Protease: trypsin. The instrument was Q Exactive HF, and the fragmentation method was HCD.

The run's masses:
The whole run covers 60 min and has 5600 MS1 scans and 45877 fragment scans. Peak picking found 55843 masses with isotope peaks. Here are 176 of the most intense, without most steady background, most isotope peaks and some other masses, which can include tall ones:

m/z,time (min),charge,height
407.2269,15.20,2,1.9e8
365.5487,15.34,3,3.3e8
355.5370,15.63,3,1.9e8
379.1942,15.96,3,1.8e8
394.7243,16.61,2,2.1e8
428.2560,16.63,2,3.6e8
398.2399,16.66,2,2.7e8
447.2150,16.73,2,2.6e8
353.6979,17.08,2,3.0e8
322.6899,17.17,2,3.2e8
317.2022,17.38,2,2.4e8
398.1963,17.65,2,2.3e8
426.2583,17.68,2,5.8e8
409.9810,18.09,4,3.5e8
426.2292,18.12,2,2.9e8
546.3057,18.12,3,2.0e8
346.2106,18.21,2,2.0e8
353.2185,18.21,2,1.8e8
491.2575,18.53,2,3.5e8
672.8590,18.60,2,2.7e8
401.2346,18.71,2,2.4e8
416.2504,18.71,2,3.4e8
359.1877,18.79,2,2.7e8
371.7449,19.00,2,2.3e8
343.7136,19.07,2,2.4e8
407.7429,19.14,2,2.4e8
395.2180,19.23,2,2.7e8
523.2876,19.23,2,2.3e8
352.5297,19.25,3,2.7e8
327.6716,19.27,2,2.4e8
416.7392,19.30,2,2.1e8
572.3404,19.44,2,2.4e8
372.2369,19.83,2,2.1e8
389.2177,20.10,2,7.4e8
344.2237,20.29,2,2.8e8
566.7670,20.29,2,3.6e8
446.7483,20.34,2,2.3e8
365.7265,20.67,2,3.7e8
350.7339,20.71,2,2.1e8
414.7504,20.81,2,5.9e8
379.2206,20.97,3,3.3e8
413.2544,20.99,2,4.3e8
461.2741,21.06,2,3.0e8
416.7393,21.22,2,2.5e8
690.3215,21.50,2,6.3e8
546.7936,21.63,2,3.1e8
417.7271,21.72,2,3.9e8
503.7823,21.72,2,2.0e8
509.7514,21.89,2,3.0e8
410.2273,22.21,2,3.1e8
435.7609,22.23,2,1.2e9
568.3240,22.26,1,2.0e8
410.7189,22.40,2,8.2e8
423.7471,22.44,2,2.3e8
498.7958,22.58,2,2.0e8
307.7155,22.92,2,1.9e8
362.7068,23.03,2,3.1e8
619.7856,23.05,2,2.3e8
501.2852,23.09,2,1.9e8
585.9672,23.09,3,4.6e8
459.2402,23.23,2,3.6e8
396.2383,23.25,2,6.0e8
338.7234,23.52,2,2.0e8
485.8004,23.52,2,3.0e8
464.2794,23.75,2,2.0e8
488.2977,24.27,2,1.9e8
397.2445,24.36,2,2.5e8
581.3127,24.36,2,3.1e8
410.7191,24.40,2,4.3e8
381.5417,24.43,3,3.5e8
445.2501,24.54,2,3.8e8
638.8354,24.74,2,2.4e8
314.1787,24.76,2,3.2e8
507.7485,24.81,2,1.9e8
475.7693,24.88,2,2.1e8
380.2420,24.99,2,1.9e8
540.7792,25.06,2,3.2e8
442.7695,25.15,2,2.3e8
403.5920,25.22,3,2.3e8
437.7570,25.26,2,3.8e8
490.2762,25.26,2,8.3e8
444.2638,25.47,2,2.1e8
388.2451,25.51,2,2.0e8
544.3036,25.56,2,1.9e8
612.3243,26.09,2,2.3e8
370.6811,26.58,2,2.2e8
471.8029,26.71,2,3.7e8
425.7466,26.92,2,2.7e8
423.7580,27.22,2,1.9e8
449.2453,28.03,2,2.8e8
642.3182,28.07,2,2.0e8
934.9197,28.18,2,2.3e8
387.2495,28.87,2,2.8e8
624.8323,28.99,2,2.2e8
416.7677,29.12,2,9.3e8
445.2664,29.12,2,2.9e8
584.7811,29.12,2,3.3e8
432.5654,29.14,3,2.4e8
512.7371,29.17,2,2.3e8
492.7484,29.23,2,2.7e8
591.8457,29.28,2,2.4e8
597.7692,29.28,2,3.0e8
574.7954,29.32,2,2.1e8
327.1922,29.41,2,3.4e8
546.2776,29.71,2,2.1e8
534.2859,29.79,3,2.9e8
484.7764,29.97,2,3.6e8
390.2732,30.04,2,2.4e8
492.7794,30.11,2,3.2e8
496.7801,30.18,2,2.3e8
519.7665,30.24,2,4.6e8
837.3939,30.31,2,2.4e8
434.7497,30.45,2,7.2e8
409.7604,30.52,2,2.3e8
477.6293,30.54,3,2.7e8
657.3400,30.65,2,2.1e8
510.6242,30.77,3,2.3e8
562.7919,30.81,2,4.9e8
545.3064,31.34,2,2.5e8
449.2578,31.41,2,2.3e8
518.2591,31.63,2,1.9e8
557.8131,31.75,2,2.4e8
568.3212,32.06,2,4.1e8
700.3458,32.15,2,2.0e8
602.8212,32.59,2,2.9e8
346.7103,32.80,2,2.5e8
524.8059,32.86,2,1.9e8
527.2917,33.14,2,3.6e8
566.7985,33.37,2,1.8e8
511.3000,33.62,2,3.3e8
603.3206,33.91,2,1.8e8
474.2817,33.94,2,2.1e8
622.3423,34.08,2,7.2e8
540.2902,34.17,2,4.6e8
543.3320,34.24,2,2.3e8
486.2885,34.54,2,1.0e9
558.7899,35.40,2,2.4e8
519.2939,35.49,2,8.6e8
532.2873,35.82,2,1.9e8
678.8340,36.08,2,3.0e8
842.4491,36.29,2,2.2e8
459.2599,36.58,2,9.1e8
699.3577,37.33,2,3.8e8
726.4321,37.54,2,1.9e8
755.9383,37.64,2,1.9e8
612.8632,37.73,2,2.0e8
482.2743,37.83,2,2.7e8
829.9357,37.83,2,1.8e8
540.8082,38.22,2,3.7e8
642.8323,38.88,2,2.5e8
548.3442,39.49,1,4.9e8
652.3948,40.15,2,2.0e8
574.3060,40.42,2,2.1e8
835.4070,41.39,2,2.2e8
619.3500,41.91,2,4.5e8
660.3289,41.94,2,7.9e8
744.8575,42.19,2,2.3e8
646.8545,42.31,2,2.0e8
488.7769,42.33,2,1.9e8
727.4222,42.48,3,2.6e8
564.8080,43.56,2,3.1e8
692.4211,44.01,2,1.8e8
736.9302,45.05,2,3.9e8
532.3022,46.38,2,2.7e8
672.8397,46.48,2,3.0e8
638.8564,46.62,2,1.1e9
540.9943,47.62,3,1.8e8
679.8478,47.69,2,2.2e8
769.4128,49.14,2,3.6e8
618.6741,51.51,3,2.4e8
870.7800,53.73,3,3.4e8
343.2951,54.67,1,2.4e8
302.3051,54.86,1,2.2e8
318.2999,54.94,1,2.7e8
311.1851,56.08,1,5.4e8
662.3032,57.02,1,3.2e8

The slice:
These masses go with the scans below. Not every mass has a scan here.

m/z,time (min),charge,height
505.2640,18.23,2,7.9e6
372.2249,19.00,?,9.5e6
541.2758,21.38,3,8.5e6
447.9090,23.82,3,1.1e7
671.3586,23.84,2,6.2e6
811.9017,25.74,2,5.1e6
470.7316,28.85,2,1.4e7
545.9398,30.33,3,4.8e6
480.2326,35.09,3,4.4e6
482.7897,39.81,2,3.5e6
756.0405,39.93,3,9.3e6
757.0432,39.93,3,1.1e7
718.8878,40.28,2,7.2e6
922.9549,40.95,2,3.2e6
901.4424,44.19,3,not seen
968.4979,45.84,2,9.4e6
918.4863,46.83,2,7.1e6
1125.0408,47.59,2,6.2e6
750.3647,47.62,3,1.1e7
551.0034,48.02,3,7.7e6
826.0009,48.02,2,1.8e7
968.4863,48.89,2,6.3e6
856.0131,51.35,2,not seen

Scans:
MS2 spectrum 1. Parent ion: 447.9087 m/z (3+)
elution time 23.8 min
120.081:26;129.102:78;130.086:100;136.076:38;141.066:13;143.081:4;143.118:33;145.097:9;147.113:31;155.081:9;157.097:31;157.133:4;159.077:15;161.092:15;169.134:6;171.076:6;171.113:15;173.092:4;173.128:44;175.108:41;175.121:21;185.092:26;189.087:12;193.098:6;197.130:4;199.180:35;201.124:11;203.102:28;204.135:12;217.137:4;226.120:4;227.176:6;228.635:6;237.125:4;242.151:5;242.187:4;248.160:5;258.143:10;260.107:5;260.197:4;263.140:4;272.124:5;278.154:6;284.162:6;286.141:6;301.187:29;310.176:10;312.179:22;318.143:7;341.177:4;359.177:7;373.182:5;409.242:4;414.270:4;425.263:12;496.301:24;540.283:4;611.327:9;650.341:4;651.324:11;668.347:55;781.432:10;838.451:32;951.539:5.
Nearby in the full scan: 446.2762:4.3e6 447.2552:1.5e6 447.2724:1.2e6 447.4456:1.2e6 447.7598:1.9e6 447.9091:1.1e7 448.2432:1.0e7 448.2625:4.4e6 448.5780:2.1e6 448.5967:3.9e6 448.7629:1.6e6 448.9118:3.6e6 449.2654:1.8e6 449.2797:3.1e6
Leading candidate: TTTSIGLGDALHR, probability 99%
Fragment ions:
668.347	y6+
175.108	a2+
838.451	y8+
203.102	b2+
185.092	b2-H2O+
496.301	y4+
312.179	y2+
175.121	y1+
425.263	y3+
651.324	y6-NH3+
781.432	y7+
258.143	internal SIG
611.327	y5+
286.141	b3-H2O+
951.539	y9+
650.341	y6-H2O+

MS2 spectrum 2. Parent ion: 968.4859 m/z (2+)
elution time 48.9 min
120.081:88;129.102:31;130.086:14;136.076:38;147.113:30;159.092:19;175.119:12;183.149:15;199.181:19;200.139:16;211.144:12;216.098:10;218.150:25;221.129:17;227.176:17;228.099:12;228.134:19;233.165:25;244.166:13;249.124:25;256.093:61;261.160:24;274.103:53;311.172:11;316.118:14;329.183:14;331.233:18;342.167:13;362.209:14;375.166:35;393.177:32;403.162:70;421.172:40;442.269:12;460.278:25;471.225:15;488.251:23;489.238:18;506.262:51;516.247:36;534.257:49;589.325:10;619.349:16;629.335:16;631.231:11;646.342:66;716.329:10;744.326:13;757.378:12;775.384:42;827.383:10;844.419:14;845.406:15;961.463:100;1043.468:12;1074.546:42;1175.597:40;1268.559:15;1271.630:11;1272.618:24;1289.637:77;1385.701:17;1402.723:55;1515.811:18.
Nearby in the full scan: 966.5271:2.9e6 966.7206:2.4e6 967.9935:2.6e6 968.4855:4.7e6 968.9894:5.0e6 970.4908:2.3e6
Leading candidate: N(deam)GTFLLNTIWEGEELAK, probability 98%
Fragment ions:
961.463	y8+
120.081	imm. F
1289.637	y11+
403.162	b4-H2O+
646.342	y6+
256.093	b3-H2O+
1402.723	y12+
274.103	b3+
506.262	a5+
534.257	b5+
1074.546	y9+
775.384	y7+
1175.597	y10+
421.172	b4+
516.247	b5-H2O+
393.177	a4+
129.102	y1-H2O+
147.113	y1+
249.124	internal TF
233.165	internal FL-CO
218.150	y2+
460.278	y4+
1272.618	b11-H2O+
261.160	internal FL
228.134	internal LN
159.092	imm. W
199.181	internal LL-CO
331.233	y3+
1515.811	y13+
221.129	internal TF-CO
1385.701	y12-NH3+
227.176	internal LL
629.335	b6-H2O+
200.139	y2-H2O+
845.406	b8-NH3+
362.209	internal TFL
329.183	internal LNT
130.086	y1-NH3+
844.419	b8-H2O+
757.378	y7-H2O+
442.269	y4-H2O+
311.172	internal LNT-H2O
1271.630	y11-H2O+
589.325	y5+
216.098	internal NT

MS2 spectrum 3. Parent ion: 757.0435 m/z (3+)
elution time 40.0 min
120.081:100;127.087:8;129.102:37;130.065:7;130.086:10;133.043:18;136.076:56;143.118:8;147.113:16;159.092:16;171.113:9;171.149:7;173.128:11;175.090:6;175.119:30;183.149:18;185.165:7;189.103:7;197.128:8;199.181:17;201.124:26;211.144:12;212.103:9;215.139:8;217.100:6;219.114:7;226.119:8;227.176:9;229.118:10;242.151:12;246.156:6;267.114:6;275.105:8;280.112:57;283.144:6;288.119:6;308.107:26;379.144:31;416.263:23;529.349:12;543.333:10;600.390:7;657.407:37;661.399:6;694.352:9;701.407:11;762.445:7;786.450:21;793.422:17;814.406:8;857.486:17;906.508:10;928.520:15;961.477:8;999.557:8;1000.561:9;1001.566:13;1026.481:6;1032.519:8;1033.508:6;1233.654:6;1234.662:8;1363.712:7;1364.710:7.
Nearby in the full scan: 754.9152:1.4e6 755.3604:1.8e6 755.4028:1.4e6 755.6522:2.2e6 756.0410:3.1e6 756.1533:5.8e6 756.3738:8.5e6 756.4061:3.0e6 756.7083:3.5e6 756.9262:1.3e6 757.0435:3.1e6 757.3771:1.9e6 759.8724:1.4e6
Leading candidate: C(cam)FAFLAGHESFAAAEGAIGIAR as its M+3 isotope, probability 99%
Fragment ions:
120.081	imm. F
280.112	a2+
657.407	y7+
379.144	b3+
175.119	y1+
308.107	b2+
416.263	y4+
786.450	y8+
133.043	a1+
857.486	y9+
928.520	y10+
1001.566	y11+ M+2
242.151	internal LAG
529.349	y5+
171.113	internal IG
1000.561	y11+ M+1
1234.662	y13+ M+1
999.557	y11+
143.118	internal IG-CO
814.406	y17++
219.114	internal FA
600.390	y6+
1233.654	y13+
246.156	y2+

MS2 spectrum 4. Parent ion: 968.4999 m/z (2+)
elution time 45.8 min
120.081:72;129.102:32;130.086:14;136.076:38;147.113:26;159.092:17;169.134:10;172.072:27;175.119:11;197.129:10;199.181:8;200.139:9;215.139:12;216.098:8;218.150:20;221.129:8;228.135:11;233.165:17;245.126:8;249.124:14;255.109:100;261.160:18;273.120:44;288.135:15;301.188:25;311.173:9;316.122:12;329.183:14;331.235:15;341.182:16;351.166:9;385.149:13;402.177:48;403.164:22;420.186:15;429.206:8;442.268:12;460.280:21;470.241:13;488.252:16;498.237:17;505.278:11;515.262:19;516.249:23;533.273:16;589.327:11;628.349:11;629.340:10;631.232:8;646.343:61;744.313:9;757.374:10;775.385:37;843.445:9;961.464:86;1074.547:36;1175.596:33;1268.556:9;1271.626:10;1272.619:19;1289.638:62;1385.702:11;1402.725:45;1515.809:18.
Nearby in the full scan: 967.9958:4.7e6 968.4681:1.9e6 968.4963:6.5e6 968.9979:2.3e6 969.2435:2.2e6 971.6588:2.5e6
Leading candidate: NGTFLLNTIWEGEELAK as its M+1 isotope, probability 99%
Fragment ions:
255.109	b3-H2O+
961.464	y8+
120.081	imm. F
402.177	b4-H2O+
1402.725	y12+
273.120	b3+
775.385	y7+
1074.547	y9+
1175.596	y10+
129.102	y1-H2O+
172.072	b2+
147.113	y1+
516.249	b5-NH3+
403.164	b4-NH3+
460.280	y4+
218.150	y2+
1272.619	b11-NH3+
515.262	b5-H2O+
261.160	internal FL
1515.809	y13+
159.092	imm. W
233.165	internal FL-CO
533.273	b5+
420.186	b4+
331.235	y3+
130.086	y1-NH3+
249.124	internal TF
329.183	internal LNT
442.268	y4-H2O+
215.139	internal TI
505.278	a5+
1385.702	y12-NH3+
628.349	b6-H2O+
228.135	internal LN
757.374	y7-H2O+
197.129	internal TI-H2O
311.173	internal LNT-H2O
200.139	y2-H2O+
843.445	b8-H2O+
245.126	a3+
221.129	internal TF-CO
216.098	internal NT

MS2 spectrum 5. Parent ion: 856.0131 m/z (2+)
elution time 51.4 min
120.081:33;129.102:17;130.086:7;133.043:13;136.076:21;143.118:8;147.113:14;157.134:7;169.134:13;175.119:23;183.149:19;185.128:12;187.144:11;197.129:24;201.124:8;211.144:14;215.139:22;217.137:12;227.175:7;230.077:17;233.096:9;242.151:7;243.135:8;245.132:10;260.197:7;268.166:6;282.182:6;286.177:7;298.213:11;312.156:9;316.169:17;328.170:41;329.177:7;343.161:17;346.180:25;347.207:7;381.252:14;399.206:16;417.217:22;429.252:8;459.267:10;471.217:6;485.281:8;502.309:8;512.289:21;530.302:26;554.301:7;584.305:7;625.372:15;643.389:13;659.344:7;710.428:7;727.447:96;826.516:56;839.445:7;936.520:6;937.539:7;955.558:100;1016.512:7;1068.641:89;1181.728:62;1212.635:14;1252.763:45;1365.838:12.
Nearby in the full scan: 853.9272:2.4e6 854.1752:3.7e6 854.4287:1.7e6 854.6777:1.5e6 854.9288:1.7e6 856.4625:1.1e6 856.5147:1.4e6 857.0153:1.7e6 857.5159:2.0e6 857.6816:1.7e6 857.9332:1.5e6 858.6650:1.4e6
Leading candidate: LTMLALLEVPLAVTAR, probability 99%
Fragment ions:
955.558	y9+
727.447	y7+
1068.641	y10+
1181.728	y11+
826.516	y8+
1252.763	y12+
328.170	b3-H2O+
530.302	b5+
346.180	b3+
197.129	b2-H2O+
175.119	y1+
417.217	internal TMLA
215.139	b2+
512.289	b5-H2O+
183.149	internal PL-CO
316.169	internal MLA
625.372	b6-H2O+
381.252	internal VPLA
211.144	internal PL
643.389	b6+
185.128	internal LA
217.137	internal ML-CO
1365.838	y13+
187.144	a2+
298.213	internal LAL
245.132	internal ML
459.267	b4+
233.096	internal TM
201.124	internal VT
429.252	internal MLAL
502.309	a5+
243.135	internal LE
157.134	internal LA-CO
347.207	y3+
227.175	internal LL
282.182	internal PLA
Probably co-isolated: NDIQIVGINDLC(cam)PVDYLAYMLK [z=3] - y1+ 147.113, b2+ 230.077, y2+ 260.197, b3+ 343.161, b4+ 471.217, y4+ 554.301, b5+ 584.305, y8+ 1016.512, y10+ 1212.635

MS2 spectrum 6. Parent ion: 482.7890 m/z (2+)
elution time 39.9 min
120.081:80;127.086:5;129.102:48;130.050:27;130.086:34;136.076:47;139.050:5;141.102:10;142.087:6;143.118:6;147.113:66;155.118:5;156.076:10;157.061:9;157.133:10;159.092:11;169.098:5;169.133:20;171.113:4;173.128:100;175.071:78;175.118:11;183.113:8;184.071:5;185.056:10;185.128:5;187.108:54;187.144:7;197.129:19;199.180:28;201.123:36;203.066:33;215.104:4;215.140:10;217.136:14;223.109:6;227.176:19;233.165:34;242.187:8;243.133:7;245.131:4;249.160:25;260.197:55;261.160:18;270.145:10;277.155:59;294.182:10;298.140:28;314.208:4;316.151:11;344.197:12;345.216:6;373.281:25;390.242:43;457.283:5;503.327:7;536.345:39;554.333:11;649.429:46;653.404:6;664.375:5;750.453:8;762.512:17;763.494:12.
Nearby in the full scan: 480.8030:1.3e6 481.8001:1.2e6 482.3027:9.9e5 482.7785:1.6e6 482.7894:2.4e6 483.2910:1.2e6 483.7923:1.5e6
Leading candidate: VSELYLIK, probability 99%
Fragment ions:
147.113	y1+
260.197	y2+
187.108	b2+
129.102	y1-H2O+
136.076	imm. Y
649.429	y5+
390.242	internal LYL
536.345	y4+
130.086	y1-NH3+
298.140	b3-H2O+
373.281	y3+
316.151	b3+
242.187	y2-H2O+
169.098	b2-H2O+

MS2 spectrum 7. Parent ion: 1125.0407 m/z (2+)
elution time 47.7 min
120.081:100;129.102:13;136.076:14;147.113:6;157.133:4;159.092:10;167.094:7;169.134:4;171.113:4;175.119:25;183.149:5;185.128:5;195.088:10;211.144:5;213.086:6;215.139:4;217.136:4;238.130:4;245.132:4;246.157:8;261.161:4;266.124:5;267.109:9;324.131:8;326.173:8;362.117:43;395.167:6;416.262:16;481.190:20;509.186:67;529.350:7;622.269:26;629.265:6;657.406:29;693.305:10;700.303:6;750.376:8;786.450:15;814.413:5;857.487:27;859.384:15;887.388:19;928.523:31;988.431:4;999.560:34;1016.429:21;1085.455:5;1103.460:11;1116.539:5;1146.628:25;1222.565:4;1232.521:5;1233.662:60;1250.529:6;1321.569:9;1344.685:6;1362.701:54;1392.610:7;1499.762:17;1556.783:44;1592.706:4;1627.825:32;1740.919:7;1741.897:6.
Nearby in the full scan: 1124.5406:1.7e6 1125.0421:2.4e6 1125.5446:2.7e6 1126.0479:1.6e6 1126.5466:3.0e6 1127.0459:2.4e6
Leading candidate: C(pyrocam)FAFLAGHESFAAAEGAIGIAR, probability 70%; alternatively another sequence or form, probability 30%
Fragment ions:
120.081	imm. F
509.186	b4+
1233.662	y13+
1362.701	y14+
1556.783	y16+
362.117	b3+
999.560	y11+
1627.825	y17+
928.523	y10+
657.406	y7+
857.487	y9+
622.269	b5+
1146.628	y12+
175.119	y1+
1016.429	b9+
481.190	a4+
887.388	b8+
1499.762	y15+
416.262	y4+
786.450	y8+
1103.460	b10+
693.305	b6+
195.088	internal GH
267.109	internal HE
1321.569	b12+
324.131	internal GHE
246.157	y2+
1392.610	b13+
1740.919	y18+
529.350	y5+
167.094	internal GH-CO
1250.529	b11+
1344.685	y14-H2O+
395.167	internal AGHE
266.124	internal AGH
1232.521	b11-H2O+
1116.539	precursor-NH3++
814.413	y17++
185.128	internal LA
1085.455	b10-H2O+
988.431	a9+
261.161	internal FL
157.133	internal LA-CO
171.113	internal IG

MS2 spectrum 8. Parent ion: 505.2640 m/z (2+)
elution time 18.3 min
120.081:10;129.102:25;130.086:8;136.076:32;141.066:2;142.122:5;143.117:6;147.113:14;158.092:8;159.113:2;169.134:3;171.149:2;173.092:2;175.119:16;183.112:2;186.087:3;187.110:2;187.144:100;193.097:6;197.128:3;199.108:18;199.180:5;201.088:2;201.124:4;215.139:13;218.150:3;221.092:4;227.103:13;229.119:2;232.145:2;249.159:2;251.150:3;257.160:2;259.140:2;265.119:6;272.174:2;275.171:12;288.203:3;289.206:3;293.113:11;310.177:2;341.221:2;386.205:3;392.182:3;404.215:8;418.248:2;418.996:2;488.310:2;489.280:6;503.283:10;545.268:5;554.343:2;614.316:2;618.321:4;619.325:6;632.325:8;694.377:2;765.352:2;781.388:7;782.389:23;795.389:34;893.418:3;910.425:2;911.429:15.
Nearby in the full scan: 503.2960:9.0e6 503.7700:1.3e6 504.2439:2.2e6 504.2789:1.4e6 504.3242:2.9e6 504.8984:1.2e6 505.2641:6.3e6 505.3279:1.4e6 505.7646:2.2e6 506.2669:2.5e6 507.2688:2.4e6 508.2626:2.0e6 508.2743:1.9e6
Leading candidate: TIYEVEGAK, probability 99%
Fragment ions:
187.144	a2+
795.389	y7+
136.076	imm. Y
129.102	y1-H2O+
147.113	y1+
215.139	b2+
275.171	y3+
293.113	internal YE
503.283	y5+
404.215	y4+
632.325	y6+
130.086	y1-NH3+
265.119	internal YE-CO
201.124	y2-NH3+
386.205	y4-H2O+
197.128	b2-H2O+
218.150	y2+
392.182	internal YEV
229.119	internal EV
614.316	y6-H2O+
257.160	y3-H2O+

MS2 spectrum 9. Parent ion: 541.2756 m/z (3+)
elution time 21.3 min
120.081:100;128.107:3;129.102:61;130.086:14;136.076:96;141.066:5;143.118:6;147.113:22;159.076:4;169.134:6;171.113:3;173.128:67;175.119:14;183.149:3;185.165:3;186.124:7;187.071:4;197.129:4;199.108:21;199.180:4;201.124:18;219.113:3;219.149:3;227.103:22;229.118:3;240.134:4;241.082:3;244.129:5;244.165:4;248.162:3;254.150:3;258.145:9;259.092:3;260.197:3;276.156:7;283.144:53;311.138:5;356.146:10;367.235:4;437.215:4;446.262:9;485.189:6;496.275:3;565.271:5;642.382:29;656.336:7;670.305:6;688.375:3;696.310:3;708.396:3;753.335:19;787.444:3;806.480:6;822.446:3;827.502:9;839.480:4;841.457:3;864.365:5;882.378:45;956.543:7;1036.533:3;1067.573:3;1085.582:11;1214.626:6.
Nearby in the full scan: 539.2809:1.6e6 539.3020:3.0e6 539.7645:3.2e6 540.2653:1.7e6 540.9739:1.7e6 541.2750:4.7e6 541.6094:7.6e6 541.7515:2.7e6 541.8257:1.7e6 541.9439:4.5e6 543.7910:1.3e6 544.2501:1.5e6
Leading candidate: FYPEEEGKPVGIEK, probability 99%
Fragment ions:
120.081	imm. F
136.076	imm. Y
129.102	y1-H2O+
283.144	a2+
642.382	y6+
147.113	y1+
227.103	internal PE
199.108	internal PE-CO
130.086	y1-NH3+
1085.582	y10+
356.146	internal PEE
446.262	y4+
827.502	y8+
258.145	y2-H2O+
186.124	internal GK
276.156	y2+
956.543	y9+
656.336	y12++
670.305	internal PEEEGK
143.118	internal GI-CO
485.189	internal PEEE
1214.626	y11+
169.134	internal PV-CO
311.138	b2+
197.129	internal PV
187.071	internal EG
367.235	internal PVGI
159.076	internal EG-CO
171.113	internal GI
254.150	internal PVG
1067.573	y10-H2O+
496.275	internal PVGIE
241.082	internal EE-H2O
259.092	internal EE

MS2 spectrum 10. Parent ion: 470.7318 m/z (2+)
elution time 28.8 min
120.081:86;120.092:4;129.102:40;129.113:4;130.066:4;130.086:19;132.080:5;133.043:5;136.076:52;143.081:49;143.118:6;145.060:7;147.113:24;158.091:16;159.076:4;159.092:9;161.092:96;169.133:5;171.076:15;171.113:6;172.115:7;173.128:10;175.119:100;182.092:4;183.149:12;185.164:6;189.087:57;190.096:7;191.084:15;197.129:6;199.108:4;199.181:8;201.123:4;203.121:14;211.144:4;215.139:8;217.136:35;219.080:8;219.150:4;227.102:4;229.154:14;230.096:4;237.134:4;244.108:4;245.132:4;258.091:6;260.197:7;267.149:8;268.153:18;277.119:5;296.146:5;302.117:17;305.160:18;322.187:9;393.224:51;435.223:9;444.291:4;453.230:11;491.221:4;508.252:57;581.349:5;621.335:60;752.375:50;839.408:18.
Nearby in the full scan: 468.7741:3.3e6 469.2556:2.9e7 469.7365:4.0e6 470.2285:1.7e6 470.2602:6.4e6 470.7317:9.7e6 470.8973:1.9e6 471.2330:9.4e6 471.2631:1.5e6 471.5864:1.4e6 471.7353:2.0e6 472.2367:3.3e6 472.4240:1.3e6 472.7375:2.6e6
Leading candidate: TSMIDAFR, probability 99%
Fragment ions:
175.119	y1+
161.092	a2+
120.081	imm. F
621.335	y5+
508.252	y4+
189.087	b2+
393.224	y3+
752.375	y6+
217.136	internal MI-CO
839.408	y7+
305.160	y2-NH3+
302.117	b3-H2O+
158.091	y1-NH3+
191.084	internal SM-CO
171.076	b2-H2O+
322.187	y2+
219.080	internal SM
491.221	y4-NH3+
129.113	imm. R
245.132	internal MI

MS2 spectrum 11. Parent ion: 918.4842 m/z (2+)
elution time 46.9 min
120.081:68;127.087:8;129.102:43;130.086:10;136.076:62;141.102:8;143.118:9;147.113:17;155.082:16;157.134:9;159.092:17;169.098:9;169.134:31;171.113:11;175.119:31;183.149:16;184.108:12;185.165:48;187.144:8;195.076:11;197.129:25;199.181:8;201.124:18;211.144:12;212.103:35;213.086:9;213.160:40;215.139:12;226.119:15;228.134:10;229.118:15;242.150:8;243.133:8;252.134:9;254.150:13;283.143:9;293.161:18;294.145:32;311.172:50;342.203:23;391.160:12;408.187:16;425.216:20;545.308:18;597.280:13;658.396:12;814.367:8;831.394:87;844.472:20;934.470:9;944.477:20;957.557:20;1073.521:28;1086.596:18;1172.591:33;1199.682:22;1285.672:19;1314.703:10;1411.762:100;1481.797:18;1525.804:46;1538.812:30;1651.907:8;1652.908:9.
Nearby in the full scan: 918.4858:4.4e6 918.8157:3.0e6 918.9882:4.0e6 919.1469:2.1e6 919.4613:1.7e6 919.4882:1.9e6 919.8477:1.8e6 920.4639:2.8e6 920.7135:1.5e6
Leading candidate: NPVNPDLELWIGALER, probability 99%
Fragment ions:
1411.762	y12+
311.172	b3+
1525.804	y13+
212.103	b2+
294.145	b3-NH3+
175.119	y1+
1199.682	y10+
425.216	b4+
844.472	y7+
957.557	y8+
293.161	b3-H2O+
545.308	y5+
1086.596	y9+
159.092	imm. W
408.187	b4-NH3+
184.108	a2+
658.396	y6+
195.076	b2-NH3+
1314.703	y11+
242.150	internal IGA

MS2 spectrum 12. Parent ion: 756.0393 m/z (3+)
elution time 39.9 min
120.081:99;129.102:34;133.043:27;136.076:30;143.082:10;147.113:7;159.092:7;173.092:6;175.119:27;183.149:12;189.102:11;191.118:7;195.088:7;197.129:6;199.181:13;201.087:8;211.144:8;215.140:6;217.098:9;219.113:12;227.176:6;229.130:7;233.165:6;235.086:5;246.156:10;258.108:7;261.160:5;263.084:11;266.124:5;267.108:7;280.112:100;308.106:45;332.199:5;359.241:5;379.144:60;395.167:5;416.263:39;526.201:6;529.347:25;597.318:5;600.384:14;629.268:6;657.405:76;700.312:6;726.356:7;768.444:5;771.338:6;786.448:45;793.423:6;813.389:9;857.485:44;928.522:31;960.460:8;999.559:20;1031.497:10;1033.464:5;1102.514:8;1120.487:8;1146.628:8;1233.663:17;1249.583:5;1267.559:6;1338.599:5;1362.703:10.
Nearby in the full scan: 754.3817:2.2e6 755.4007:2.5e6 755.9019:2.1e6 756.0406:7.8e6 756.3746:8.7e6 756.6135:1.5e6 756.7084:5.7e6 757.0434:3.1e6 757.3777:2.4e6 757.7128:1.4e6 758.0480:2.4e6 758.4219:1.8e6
Leading candidate: C(cam)FAFLAGHESFAAAEGAIGIAR, probability 99%
Fragment ions:
280.112	a2+
120.081	imm. F
657.405	y7+
379.144	b3+
308.106	b2+
786.448	y8+
857.485	y9+
416.263	y4+
928.522	y10+
133.043	a1+
175.119	y1+
529.347	y5+
999.559	y11+
1233.663	y13+
600.384	y6+
219.113	internal FA
1362.703	y14+
246.156	y2+
143.082	internal AA
1146.628	y12+
1120.487	b10+
201.087	internal AE
258.108	internal AEG
191.118	internal FA-CO
267.108	internal HE
229.130	y2-NH3+
195.088	internal GH
233.165	internal FL-CO
173.092	internal AE-CO
1267.559	b11+
332.199	internal AFL
1338.599	b12+
266.124	internal AGH
395.167	internal AGHE
359.241	y3+
768.444	y8-H2O+
1033.464	b9+
261.160	internal FL

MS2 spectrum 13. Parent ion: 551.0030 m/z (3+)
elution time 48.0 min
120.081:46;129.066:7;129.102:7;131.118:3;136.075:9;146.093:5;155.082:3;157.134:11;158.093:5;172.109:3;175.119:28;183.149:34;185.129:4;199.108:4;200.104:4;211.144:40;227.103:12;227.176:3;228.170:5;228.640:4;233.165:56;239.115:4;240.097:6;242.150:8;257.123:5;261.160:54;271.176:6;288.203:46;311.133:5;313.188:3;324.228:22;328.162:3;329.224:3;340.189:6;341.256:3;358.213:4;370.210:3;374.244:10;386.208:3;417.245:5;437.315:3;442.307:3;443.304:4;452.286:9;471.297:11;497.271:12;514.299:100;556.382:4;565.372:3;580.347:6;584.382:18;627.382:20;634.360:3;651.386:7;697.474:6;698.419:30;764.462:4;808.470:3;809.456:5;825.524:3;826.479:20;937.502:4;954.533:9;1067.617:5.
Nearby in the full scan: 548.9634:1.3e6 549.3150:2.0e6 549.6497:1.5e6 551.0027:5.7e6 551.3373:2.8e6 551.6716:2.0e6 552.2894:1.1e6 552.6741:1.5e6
Leading candidate: IFLPLLQQAIPEIR, probability 99%
Fragment ions:
514.299	y4+
233.165	a2+
261.160	b2+
288.203	y2+
120.081	imm. F
211.144	internal LP
183.149	internal LP-CO
698.419	y6+
175.119	y1+
324.228	internal LPL
627.382	y5+
826.479	y7+
584.382	b5+
227.103	internal PE
497.271	y4-NH3+
471.297	b4+
157.134	internal AI-CO
374.244	b3+
954.533	y8+
452.286	internal PLLQ
242.150	internal LQ
651.386	internal PLLQQA
271.176	y2-NH3+
340.189	internal IPE
580.347	internal PLLQQ
809.456	y7-NH3+
417.245	y3+
1067.617	y9+
257.123	internal QQ
158.093	y1-NH3+
199.108	internal PE-CO
556.382	a5+
200.104	internal QA
443.304	a4+
358.213	internal FLP
185.129	internal AI
437.315	internal LPLL
172.109	internal QA-CO
328.162	internal QQA
825.524	b7+
370.210	internal LQQ
227.176	internal LL
808.470	y7-H2O+
313.188	internal QAI

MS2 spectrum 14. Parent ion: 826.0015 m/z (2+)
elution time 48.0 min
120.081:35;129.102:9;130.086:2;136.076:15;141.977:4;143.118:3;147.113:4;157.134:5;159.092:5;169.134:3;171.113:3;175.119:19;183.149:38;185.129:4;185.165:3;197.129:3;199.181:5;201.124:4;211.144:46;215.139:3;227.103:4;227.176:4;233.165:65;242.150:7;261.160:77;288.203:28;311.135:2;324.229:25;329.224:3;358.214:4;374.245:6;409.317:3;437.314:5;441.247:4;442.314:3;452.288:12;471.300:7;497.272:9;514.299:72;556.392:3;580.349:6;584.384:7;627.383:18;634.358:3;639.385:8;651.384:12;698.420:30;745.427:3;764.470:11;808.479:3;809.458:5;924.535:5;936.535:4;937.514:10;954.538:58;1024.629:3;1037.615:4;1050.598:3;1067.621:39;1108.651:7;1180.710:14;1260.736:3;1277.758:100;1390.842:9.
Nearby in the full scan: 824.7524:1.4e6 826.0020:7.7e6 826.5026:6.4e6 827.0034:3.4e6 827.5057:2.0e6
Same neutral mass as scan 13, in a different charge state and at about the same time. The peaks in common include scan 13's b5+, y1+, y2+, y4+, y5+, y6+, y8+ and y9+.
Leading candidate: IFLPLLQQAIPEIR, probability 99%
Fragment ions:
1277.758	y11+
261.160	b2+
514.299	y4+
233.165	a2+
954.538	y8+
211.144	internal LP
1067.621	y9+
183.149	internal LP-CO
120.081	imm. F
698.420	y6+
288.203	y2+
324.229	internal LPL
175.119	y1+
627.383	y5+
1180.710	y10+
452.288	internal PLLQ
651.384	internal PLLQQA
937.514	y8-NH3+
497.272	y4-NH3+
1390.842	y12+
639.385	y11++
471.300	b4+
584.384	b5+
242.150	internal LQ
580.349	internal PLLQQ
374.245	b3+
809.458	y7-NH3+
157.134	internal AI-CO
199.181	internal LL-CO
437.314	internal LPLL
441.247	internal LQQA
227.103	internal PE
227.176	internal LL
185.129	internal AI
936.535	y8-H2O+
358.214	internal FLP
1260.736	y11-NH3+
1024.629	b9+
1050.598	y9-NH3+

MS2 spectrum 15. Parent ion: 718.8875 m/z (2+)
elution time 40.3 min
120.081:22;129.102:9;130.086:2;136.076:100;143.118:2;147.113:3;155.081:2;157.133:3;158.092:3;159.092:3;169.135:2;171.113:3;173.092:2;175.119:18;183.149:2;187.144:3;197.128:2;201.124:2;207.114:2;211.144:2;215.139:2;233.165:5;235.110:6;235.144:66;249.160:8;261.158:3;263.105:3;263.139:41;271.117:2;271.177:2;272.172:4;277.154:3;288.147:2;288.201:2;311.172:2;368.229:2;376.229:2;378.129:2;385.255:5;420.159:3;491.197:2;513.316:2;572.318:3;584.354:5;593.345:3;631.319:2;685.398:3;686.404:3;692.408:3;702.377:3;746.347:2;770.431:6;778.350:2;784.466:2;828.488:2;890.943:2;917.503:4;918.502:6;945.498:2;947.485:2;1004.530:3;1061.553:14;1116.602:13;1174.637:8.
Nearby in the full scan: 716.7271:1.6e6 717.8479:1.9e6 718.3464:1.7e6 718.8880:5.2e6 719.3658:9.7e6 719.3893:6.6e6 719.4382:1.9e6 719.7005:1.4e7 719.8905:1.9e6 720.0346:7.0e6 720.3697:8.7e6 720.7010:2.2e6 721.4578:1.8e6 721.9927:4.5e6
Leading candidate: VYIGSFWAQPLR, probability 99%
Fragment ions:
136.076	imm. Y
235.144	a2+
263.139	b2+
120.081	imm. F
175.119	y1+
1061.553	y9+
1174.637	y10+
249.160	internal YI-CO
235.110	internal SF
770.431	y6+
385.255	y3+
584.354	y5+
917.503	y7+
277.154	internal YI
159.092	imm. W
1004.530	y8+
158.092	y1-NH3+
171.113	internal IG
513.316	y4+
271.177	y2-NH3+
368.229	y3-NH3+
288.201	y2+
211.144	internal PL
183.149	internal PL-CO
207.114	internal SF-CO
143.118	internal IG-CO

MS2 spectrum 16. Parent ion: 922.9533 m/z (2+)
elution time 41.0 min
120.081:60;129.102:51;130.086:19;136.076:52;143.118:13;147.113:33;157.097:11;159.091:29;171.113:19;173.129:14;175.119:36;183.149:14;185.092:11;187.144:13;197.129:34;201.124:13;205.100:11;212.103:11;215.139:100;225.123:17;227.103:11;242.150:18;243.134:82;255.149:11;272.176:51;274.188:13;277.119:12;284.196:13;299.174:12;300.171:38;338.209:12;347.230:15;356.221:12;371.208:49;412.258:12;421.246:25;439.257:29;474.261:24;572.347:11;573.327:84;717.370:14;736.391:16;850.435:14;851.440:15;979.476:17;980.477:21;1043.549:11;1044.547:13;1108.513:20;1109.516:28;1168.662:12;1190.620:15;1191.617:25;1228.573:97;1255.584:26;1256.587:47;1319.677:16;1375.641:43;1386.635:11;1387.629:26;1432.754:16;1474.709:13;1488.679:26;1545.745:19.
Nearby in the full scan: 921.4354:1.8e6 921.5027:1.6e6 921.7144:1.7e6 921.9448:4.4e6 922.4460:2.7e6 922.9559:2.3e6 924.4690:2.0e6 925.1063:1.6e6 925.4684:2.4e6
Leading candidate: WIAVFPNGNEGWAEVR, probability 99%
Fragment ions:
1228.573	y11+
120.081	imm. F
272.176	a2+
371.208	b3+
1375.641	y12+
300.171	b2+
175.119	y1+
159.091	imm. W
1545.745	y14+
717.370	y6+
274.188	y2+
1474.709	y13+
284.196	internal IAV
Probably co-isolated: ELLTMFEENYPESLK [z=2] - y1+ 147.113, b2+ 243.134, y3+ 347.230, b3+ 356.221, y5+ 573.327, y6+ 736.391, y7+ 850.435, y8+ 979.476, y9+ 1108.513, y10+ 1255.584, y11+ 1386.635

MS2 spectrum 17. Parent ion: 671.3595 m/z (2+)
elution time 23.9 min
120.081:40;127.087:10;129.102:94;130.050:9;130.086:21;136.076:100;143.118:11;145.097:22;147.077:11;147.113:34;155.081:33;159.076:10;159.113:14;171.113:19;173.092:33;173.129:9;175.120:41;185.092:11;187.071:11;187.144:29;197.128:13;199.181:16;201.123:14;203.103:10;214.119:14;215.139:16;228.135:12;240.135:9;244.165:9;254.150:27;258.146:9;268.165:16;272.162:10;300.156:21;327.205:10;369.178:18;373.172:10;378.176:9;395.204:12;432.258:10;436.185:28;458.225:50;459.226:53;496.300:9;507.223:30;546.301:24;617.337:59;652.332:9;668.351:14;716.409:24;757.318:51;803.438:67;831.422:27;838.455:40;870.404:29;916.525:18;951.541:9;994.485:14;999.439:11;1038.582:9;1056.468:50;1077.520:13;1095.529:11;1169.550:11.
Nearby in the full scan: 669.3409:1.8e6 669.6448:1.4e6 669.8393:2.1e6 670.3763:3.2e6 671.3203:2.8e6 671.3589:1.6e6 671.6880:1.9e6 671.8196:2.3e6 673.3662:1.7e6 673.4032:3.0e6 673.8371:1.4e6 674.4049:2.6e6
The same neutral mass as scan 1, in a different charge state and at about the same time. The peaks in common include that scan's b2+, y1+, y4+, y6+, y8+ and y9+.
Leading candidate: TTTSIGLGDALHR, probability 90%
Fragment ions:
175.120	y1+
838.455	y8+
668.351	y6+
185.092	b2-H2O+
373.172	b4-H2O+
203.103	b2+
496.300	y4+
951.541	y9+
1038.582	y10+

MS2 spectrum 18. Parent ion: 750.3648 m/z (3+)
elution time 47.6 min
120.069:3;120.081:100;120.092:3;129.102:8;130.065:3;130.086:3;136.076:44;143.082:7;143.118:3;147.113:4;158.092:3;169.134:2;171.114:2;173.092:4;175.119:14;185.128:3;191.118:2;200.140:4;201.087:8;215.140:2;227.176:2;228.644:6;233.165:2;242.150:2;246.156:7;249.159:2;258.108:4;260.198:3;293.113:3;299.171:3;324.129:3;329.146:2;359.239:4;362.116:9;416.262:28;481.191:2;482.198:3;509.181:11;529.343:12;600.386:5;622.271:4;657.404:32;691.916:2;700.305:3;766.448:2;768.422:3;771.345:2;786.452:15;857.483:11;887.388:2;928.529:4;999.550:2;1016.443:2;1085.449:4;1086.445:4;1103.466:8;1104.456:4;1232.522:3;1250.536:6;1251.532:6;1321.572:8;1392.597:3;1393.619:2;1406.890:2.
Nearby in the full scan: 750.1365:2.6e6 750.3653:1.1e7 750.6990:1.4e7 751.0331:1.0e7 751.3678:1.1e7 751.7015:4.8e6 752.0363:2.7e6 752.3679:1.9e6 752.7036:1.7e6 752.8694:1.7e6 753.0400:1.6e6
Relative to scan 12, this peptide measures about 17.02 Da lighter. The peaks in common include that scan's y4+, y5+, y6+, y7+, y8+, y9+, y10+ and y11+. Moved by the same mass: that scan's b3+ to 362.116, b9+ to 1016.443, b10+ to 1103.466, b11+ to 1250.536, b12+ to 1321.572.
Leading candidate: C(pyrocam)FAFLAGHESFAAAEGAIGIAR, probability 70%; alternatively another sequence or form, probability 30%
Fragment ions:
120.081	imm. F
657.404	y7+
416.262	y4+
786.452	y8+
175.119	y1+
529.343	y5+
857.483	y9+
509.181	b4+
362.116	b3+
1103.466	b10+
1321.572	b12+
201.087	internal AE
246.156	y2+
143.082	internal AA
1251.532	b11+ M+1
1250.536	b11+
600.386	y6+
622.271	b5+
258.108	internal AEG
1086.445	b10-H2O+ M+1
928.529	y10+
173.092	internal AE-CO
1085.449	b10-H2O+
359.239	y3+
299.171	internal GAIG
158.092	y1-NH3+
768.422	y8-H2O+
1392.597	b13+
1232.522	b11-H2O+
324.129	internal GHE
185.128	internal LA
143.118	internal IG-CO
171.114	internal IG
887.388	b8+
999.550	y11+
329.146	internal AAEG
481.191	a4+
242.150	internal LAG
1016.443	b9+

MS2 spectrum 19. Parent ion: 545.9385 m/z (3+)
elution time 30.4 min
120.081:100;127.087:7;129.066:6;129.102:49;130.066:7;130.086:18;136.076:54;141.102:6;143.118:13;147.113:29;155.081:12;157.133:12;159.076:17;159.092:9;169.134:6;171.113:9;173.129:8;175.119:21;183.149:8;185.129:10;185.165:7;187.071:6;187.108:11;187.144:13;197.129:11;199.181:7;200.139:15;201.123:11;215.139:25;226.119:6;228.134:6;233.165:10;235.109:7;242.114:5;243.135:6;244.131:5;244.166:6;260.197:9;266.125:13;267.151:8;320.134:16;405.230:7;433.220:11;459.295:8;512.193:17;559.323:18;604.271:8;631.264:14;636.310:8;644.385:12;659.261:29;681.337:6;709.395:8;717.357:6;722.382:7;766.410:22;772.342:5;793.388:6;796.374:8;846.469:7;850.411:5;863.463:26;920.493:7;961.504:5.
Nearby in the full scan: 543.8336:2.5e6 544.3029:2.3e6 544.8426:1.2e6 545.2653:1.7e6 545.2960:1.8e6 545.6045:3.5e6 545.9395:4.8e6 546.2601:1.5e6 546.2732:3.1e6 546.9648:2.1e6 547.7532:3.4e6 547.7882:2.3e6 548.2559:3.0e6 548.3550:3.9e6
Leading candidate: GAHMDFIPGSYAQIK as its M+1 isotope, probability 99%
Fragment ions:
120.081	imm. F
136.076	imm. Y
129.102	y1-H2O+
659.261	b6+
147.113	y1+
863.463	y8+
766.410	y7+
130.086	y1-NH3+
512.193	b5+
631.264	a6+
266.125	b3+
155.081	internal PG
260.197	y2+
709.395	y6+
604.271	internal PGSYAQ
459.295	y4+
235.109	internal YA
127.087	internal PG-CO
129.066	b2+
242.114	internal PGS
772.342	b7+

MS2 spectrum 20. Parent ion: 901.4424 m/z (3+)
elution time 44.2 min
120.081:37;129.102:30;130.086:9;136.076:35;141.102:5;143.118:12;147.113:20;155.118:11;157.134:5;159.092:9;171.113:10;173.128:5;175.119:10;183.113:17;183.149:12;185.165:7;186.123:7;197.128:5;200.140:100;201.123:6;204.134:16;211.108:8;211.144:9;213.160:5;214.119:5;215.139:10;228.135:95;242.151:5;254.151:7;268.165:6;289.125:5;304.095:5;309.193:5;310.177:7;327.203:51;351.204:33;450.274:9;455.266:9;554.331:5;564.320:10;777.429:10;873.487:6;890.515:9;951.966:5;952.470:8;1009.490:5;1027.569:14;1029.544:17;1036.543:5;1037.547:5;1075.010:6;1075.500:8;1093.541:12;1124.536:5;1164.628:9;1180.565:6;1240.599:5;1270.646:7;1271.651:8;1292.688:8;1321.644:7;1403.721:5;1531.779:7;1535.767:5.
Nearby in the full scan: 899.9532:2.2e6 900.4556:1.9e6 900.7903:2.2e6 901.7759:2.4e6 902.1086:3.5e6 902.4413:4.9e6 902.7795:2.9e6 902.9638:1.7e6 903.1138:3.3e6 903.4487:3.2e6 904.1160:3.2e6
Leading candidate: NLVQVMDGYFDQGAHHLNVNVFGK, probability 99%
Fragment ions:
200.140	a2+
228.135	b2+
327.203	b3+
120.081	imm. F
136.076	imm. Y
351.204	y3+
129.102	y1-H2O+
147.113	y1+
204.134	y2+
1027.569	y9+
777.429	y7+
564.320	y5+
1164.628	y10+
130.086	y1-NH3+
450.274	y4+
890.515	y8+
455.266	b4+
952.470	y17++ M+1
211.108	b2-NH3+
1292.688	y12+
310.177	b3-NH3+
185.165	internal LV-CO
186.123	y2-H2O+
873.487	y8-NH3+
1075.010	y19++
951.966	y17++
214.119	internal NV
1535.767	y14+
554.331	b5+
213.160	internal LV
1009.490	y18++
1403.721	y13-NH3+
309.193	b3-H2O+
1124.536	y20++
304.095	internal MDG

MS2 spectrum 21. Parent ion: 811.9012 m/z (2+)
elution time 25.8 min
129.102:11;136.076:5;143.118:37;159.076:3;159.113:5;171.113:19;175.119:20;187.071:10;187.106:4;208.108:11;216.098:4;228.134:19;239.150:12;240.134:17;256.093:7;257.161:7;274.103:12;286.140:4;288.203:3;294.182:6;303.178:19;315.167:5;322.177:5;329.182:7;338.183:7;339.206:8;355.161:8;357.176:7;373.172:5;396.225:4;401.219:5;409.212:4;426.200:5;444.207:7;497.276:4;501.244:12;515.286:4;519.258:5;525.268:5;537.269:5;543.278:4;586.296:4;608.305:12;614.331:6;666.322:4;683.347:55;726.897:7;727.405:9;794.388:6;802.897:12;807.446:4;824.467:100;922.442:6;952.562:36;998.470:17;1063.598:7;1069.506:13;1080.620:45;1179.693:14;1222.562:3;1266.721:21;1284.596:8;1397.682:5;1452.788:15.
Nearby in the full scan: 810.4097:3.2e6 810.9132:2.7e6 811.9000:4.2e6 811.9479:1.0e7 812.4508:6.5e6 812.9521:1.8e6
Leading candidate: QPISQAWEPPADAGR, probability 99%
Fragment ions:
683.347	y7+
175.119	y1+
303.178	y3+
998.470	y9+
1069.506	y10+
802.897	precursor-H2O++
608.305	b6-NH3+
208.108	b2-H2O+
1284.596	y12+
355.161	internal PADA
339.206	b3+
329.182	internal ISQ
794.388	b7-NH3+
922.442	b8-H2O+
1397.682	y13+
537.269	b5-NH3+
322.177	b3-NH3+
666.322	y7-NH3+
409.212	b4-NH3+
586.296	y6+
Probably co-isolated: AVGESVQKPLLYYR [z=2] - b2+ 171.113, b3+ 228.134, y2+ 338.183, b4+ 357.176, b5+ 444.207, y3+ 501.244, b6+ 543.278, y4+ 614.331, y6+ 824.467, y7+ 952.562, y8+ 1080.620, y9+ 1179.693, y10+ 1266.721, y12+ 1452.788

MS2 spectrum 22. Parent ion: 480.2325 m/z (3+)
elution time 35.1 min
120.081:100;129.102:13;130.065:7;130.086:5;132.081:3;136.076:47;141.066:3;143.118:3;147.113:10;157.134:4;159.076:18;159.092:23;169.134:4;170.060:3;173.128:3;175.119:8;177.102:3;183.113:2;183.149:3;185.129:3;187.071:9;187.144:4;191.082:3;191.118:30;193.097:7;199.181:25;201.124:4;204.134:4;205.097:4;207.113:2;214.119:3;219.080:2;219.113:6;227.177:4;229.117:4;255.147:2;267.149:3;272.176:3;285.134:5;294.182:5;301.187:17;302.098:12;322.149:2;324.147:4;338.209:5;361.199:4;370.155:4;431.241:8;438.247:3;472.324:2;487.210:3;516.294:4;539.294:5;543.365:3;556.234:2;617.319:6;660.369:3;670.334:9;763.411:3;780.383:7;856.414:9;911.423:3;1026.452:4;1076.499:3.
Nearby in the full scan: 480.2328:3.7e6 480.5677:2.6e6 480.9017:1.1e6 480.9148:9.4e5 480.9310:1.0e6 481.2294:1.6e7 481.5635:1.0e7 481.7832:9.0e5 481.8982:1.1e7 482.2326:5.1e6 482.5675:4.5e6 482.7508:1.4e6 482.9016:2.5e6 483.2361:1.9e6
Leading candidate: LIDADMYWHFK, probability 99%
Fragment ions:
120.081	imm. F
136.076	imm. Y
199.181	a2+
159.092	imm. W
159.076	internal DA-CO
129.102	y1-H2O+
302.098	internal DAD
147.113	y1+
187.071	internal DA
431.241	y3+
780.383	y5+
617.319	y4+
130.086	y1-NH3+
294.182	y2+
285.134	internal HF
324.147	internal WH
227.177	b2+
229.117	internal ID
201.124	internal ID-CO
1026.452	y7+
487.210	internal YWH
911.423	y6+
Probably co-isolated: AFFGYWMTHPGK [z=3] - y2+ 204.134, b2+ 219.113, y3+ 301.187, y4+ 438.247, y5+ 539.294, y6+ 670.334, y7+ 856.414, y9+ 1076.499

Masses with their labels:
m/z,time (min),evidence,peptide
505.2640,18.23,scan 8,TIYEVEGAK
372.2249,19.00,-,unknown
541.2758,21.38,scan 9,FYPEEEGKPVGIEK
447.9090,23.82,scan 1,TTTSIGLGDALHR
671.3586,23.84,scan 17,TTTSIGLGDALHR
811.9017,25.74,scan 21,QPISQAWEPPADAGR
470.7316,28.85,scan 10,TSMIDAFR
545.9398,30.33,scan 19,GAHMDFIPGSYAQIK as its M+1 isotope
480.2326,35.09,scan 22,LIDADMYWHFK
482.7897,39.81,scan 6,VSELYLIK
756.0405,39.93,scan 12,C(cam)FAFLAGHESFAAAEGAIGIAR
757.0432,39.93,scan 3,C(cam)FAFLAGHESFAAAEGAIGIAR as its M+3 isotope
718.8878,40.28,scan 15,VYIGSFWAQPLR
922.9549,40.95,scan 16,WIAVFPNGNEGWAEVR
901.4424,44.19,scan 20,NLVQVMDGYFDQGAHHLNVNVFGK
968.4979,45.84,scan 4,NGTFLLNTIWEGEELAK as its M+1 isotope
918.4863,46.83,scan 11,NPVNPDLELWIGALER
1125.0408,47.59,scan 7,C(pyrocam)FAFLAGHESFAAAEGAIGIAR (uncertain)
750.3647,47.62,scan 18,C(pyrocam)FAFLAGHESFAAAEGAIGIAR (uncertain)
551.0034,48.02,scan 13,IFLPLLQQAIPEIR
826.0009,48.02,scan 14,IFLPLLQQAIPEIR
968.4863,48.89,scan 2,N(deam)GTFLLNTIWEGEELAK
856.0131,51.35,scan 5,LTMLALLEVPLAVTAR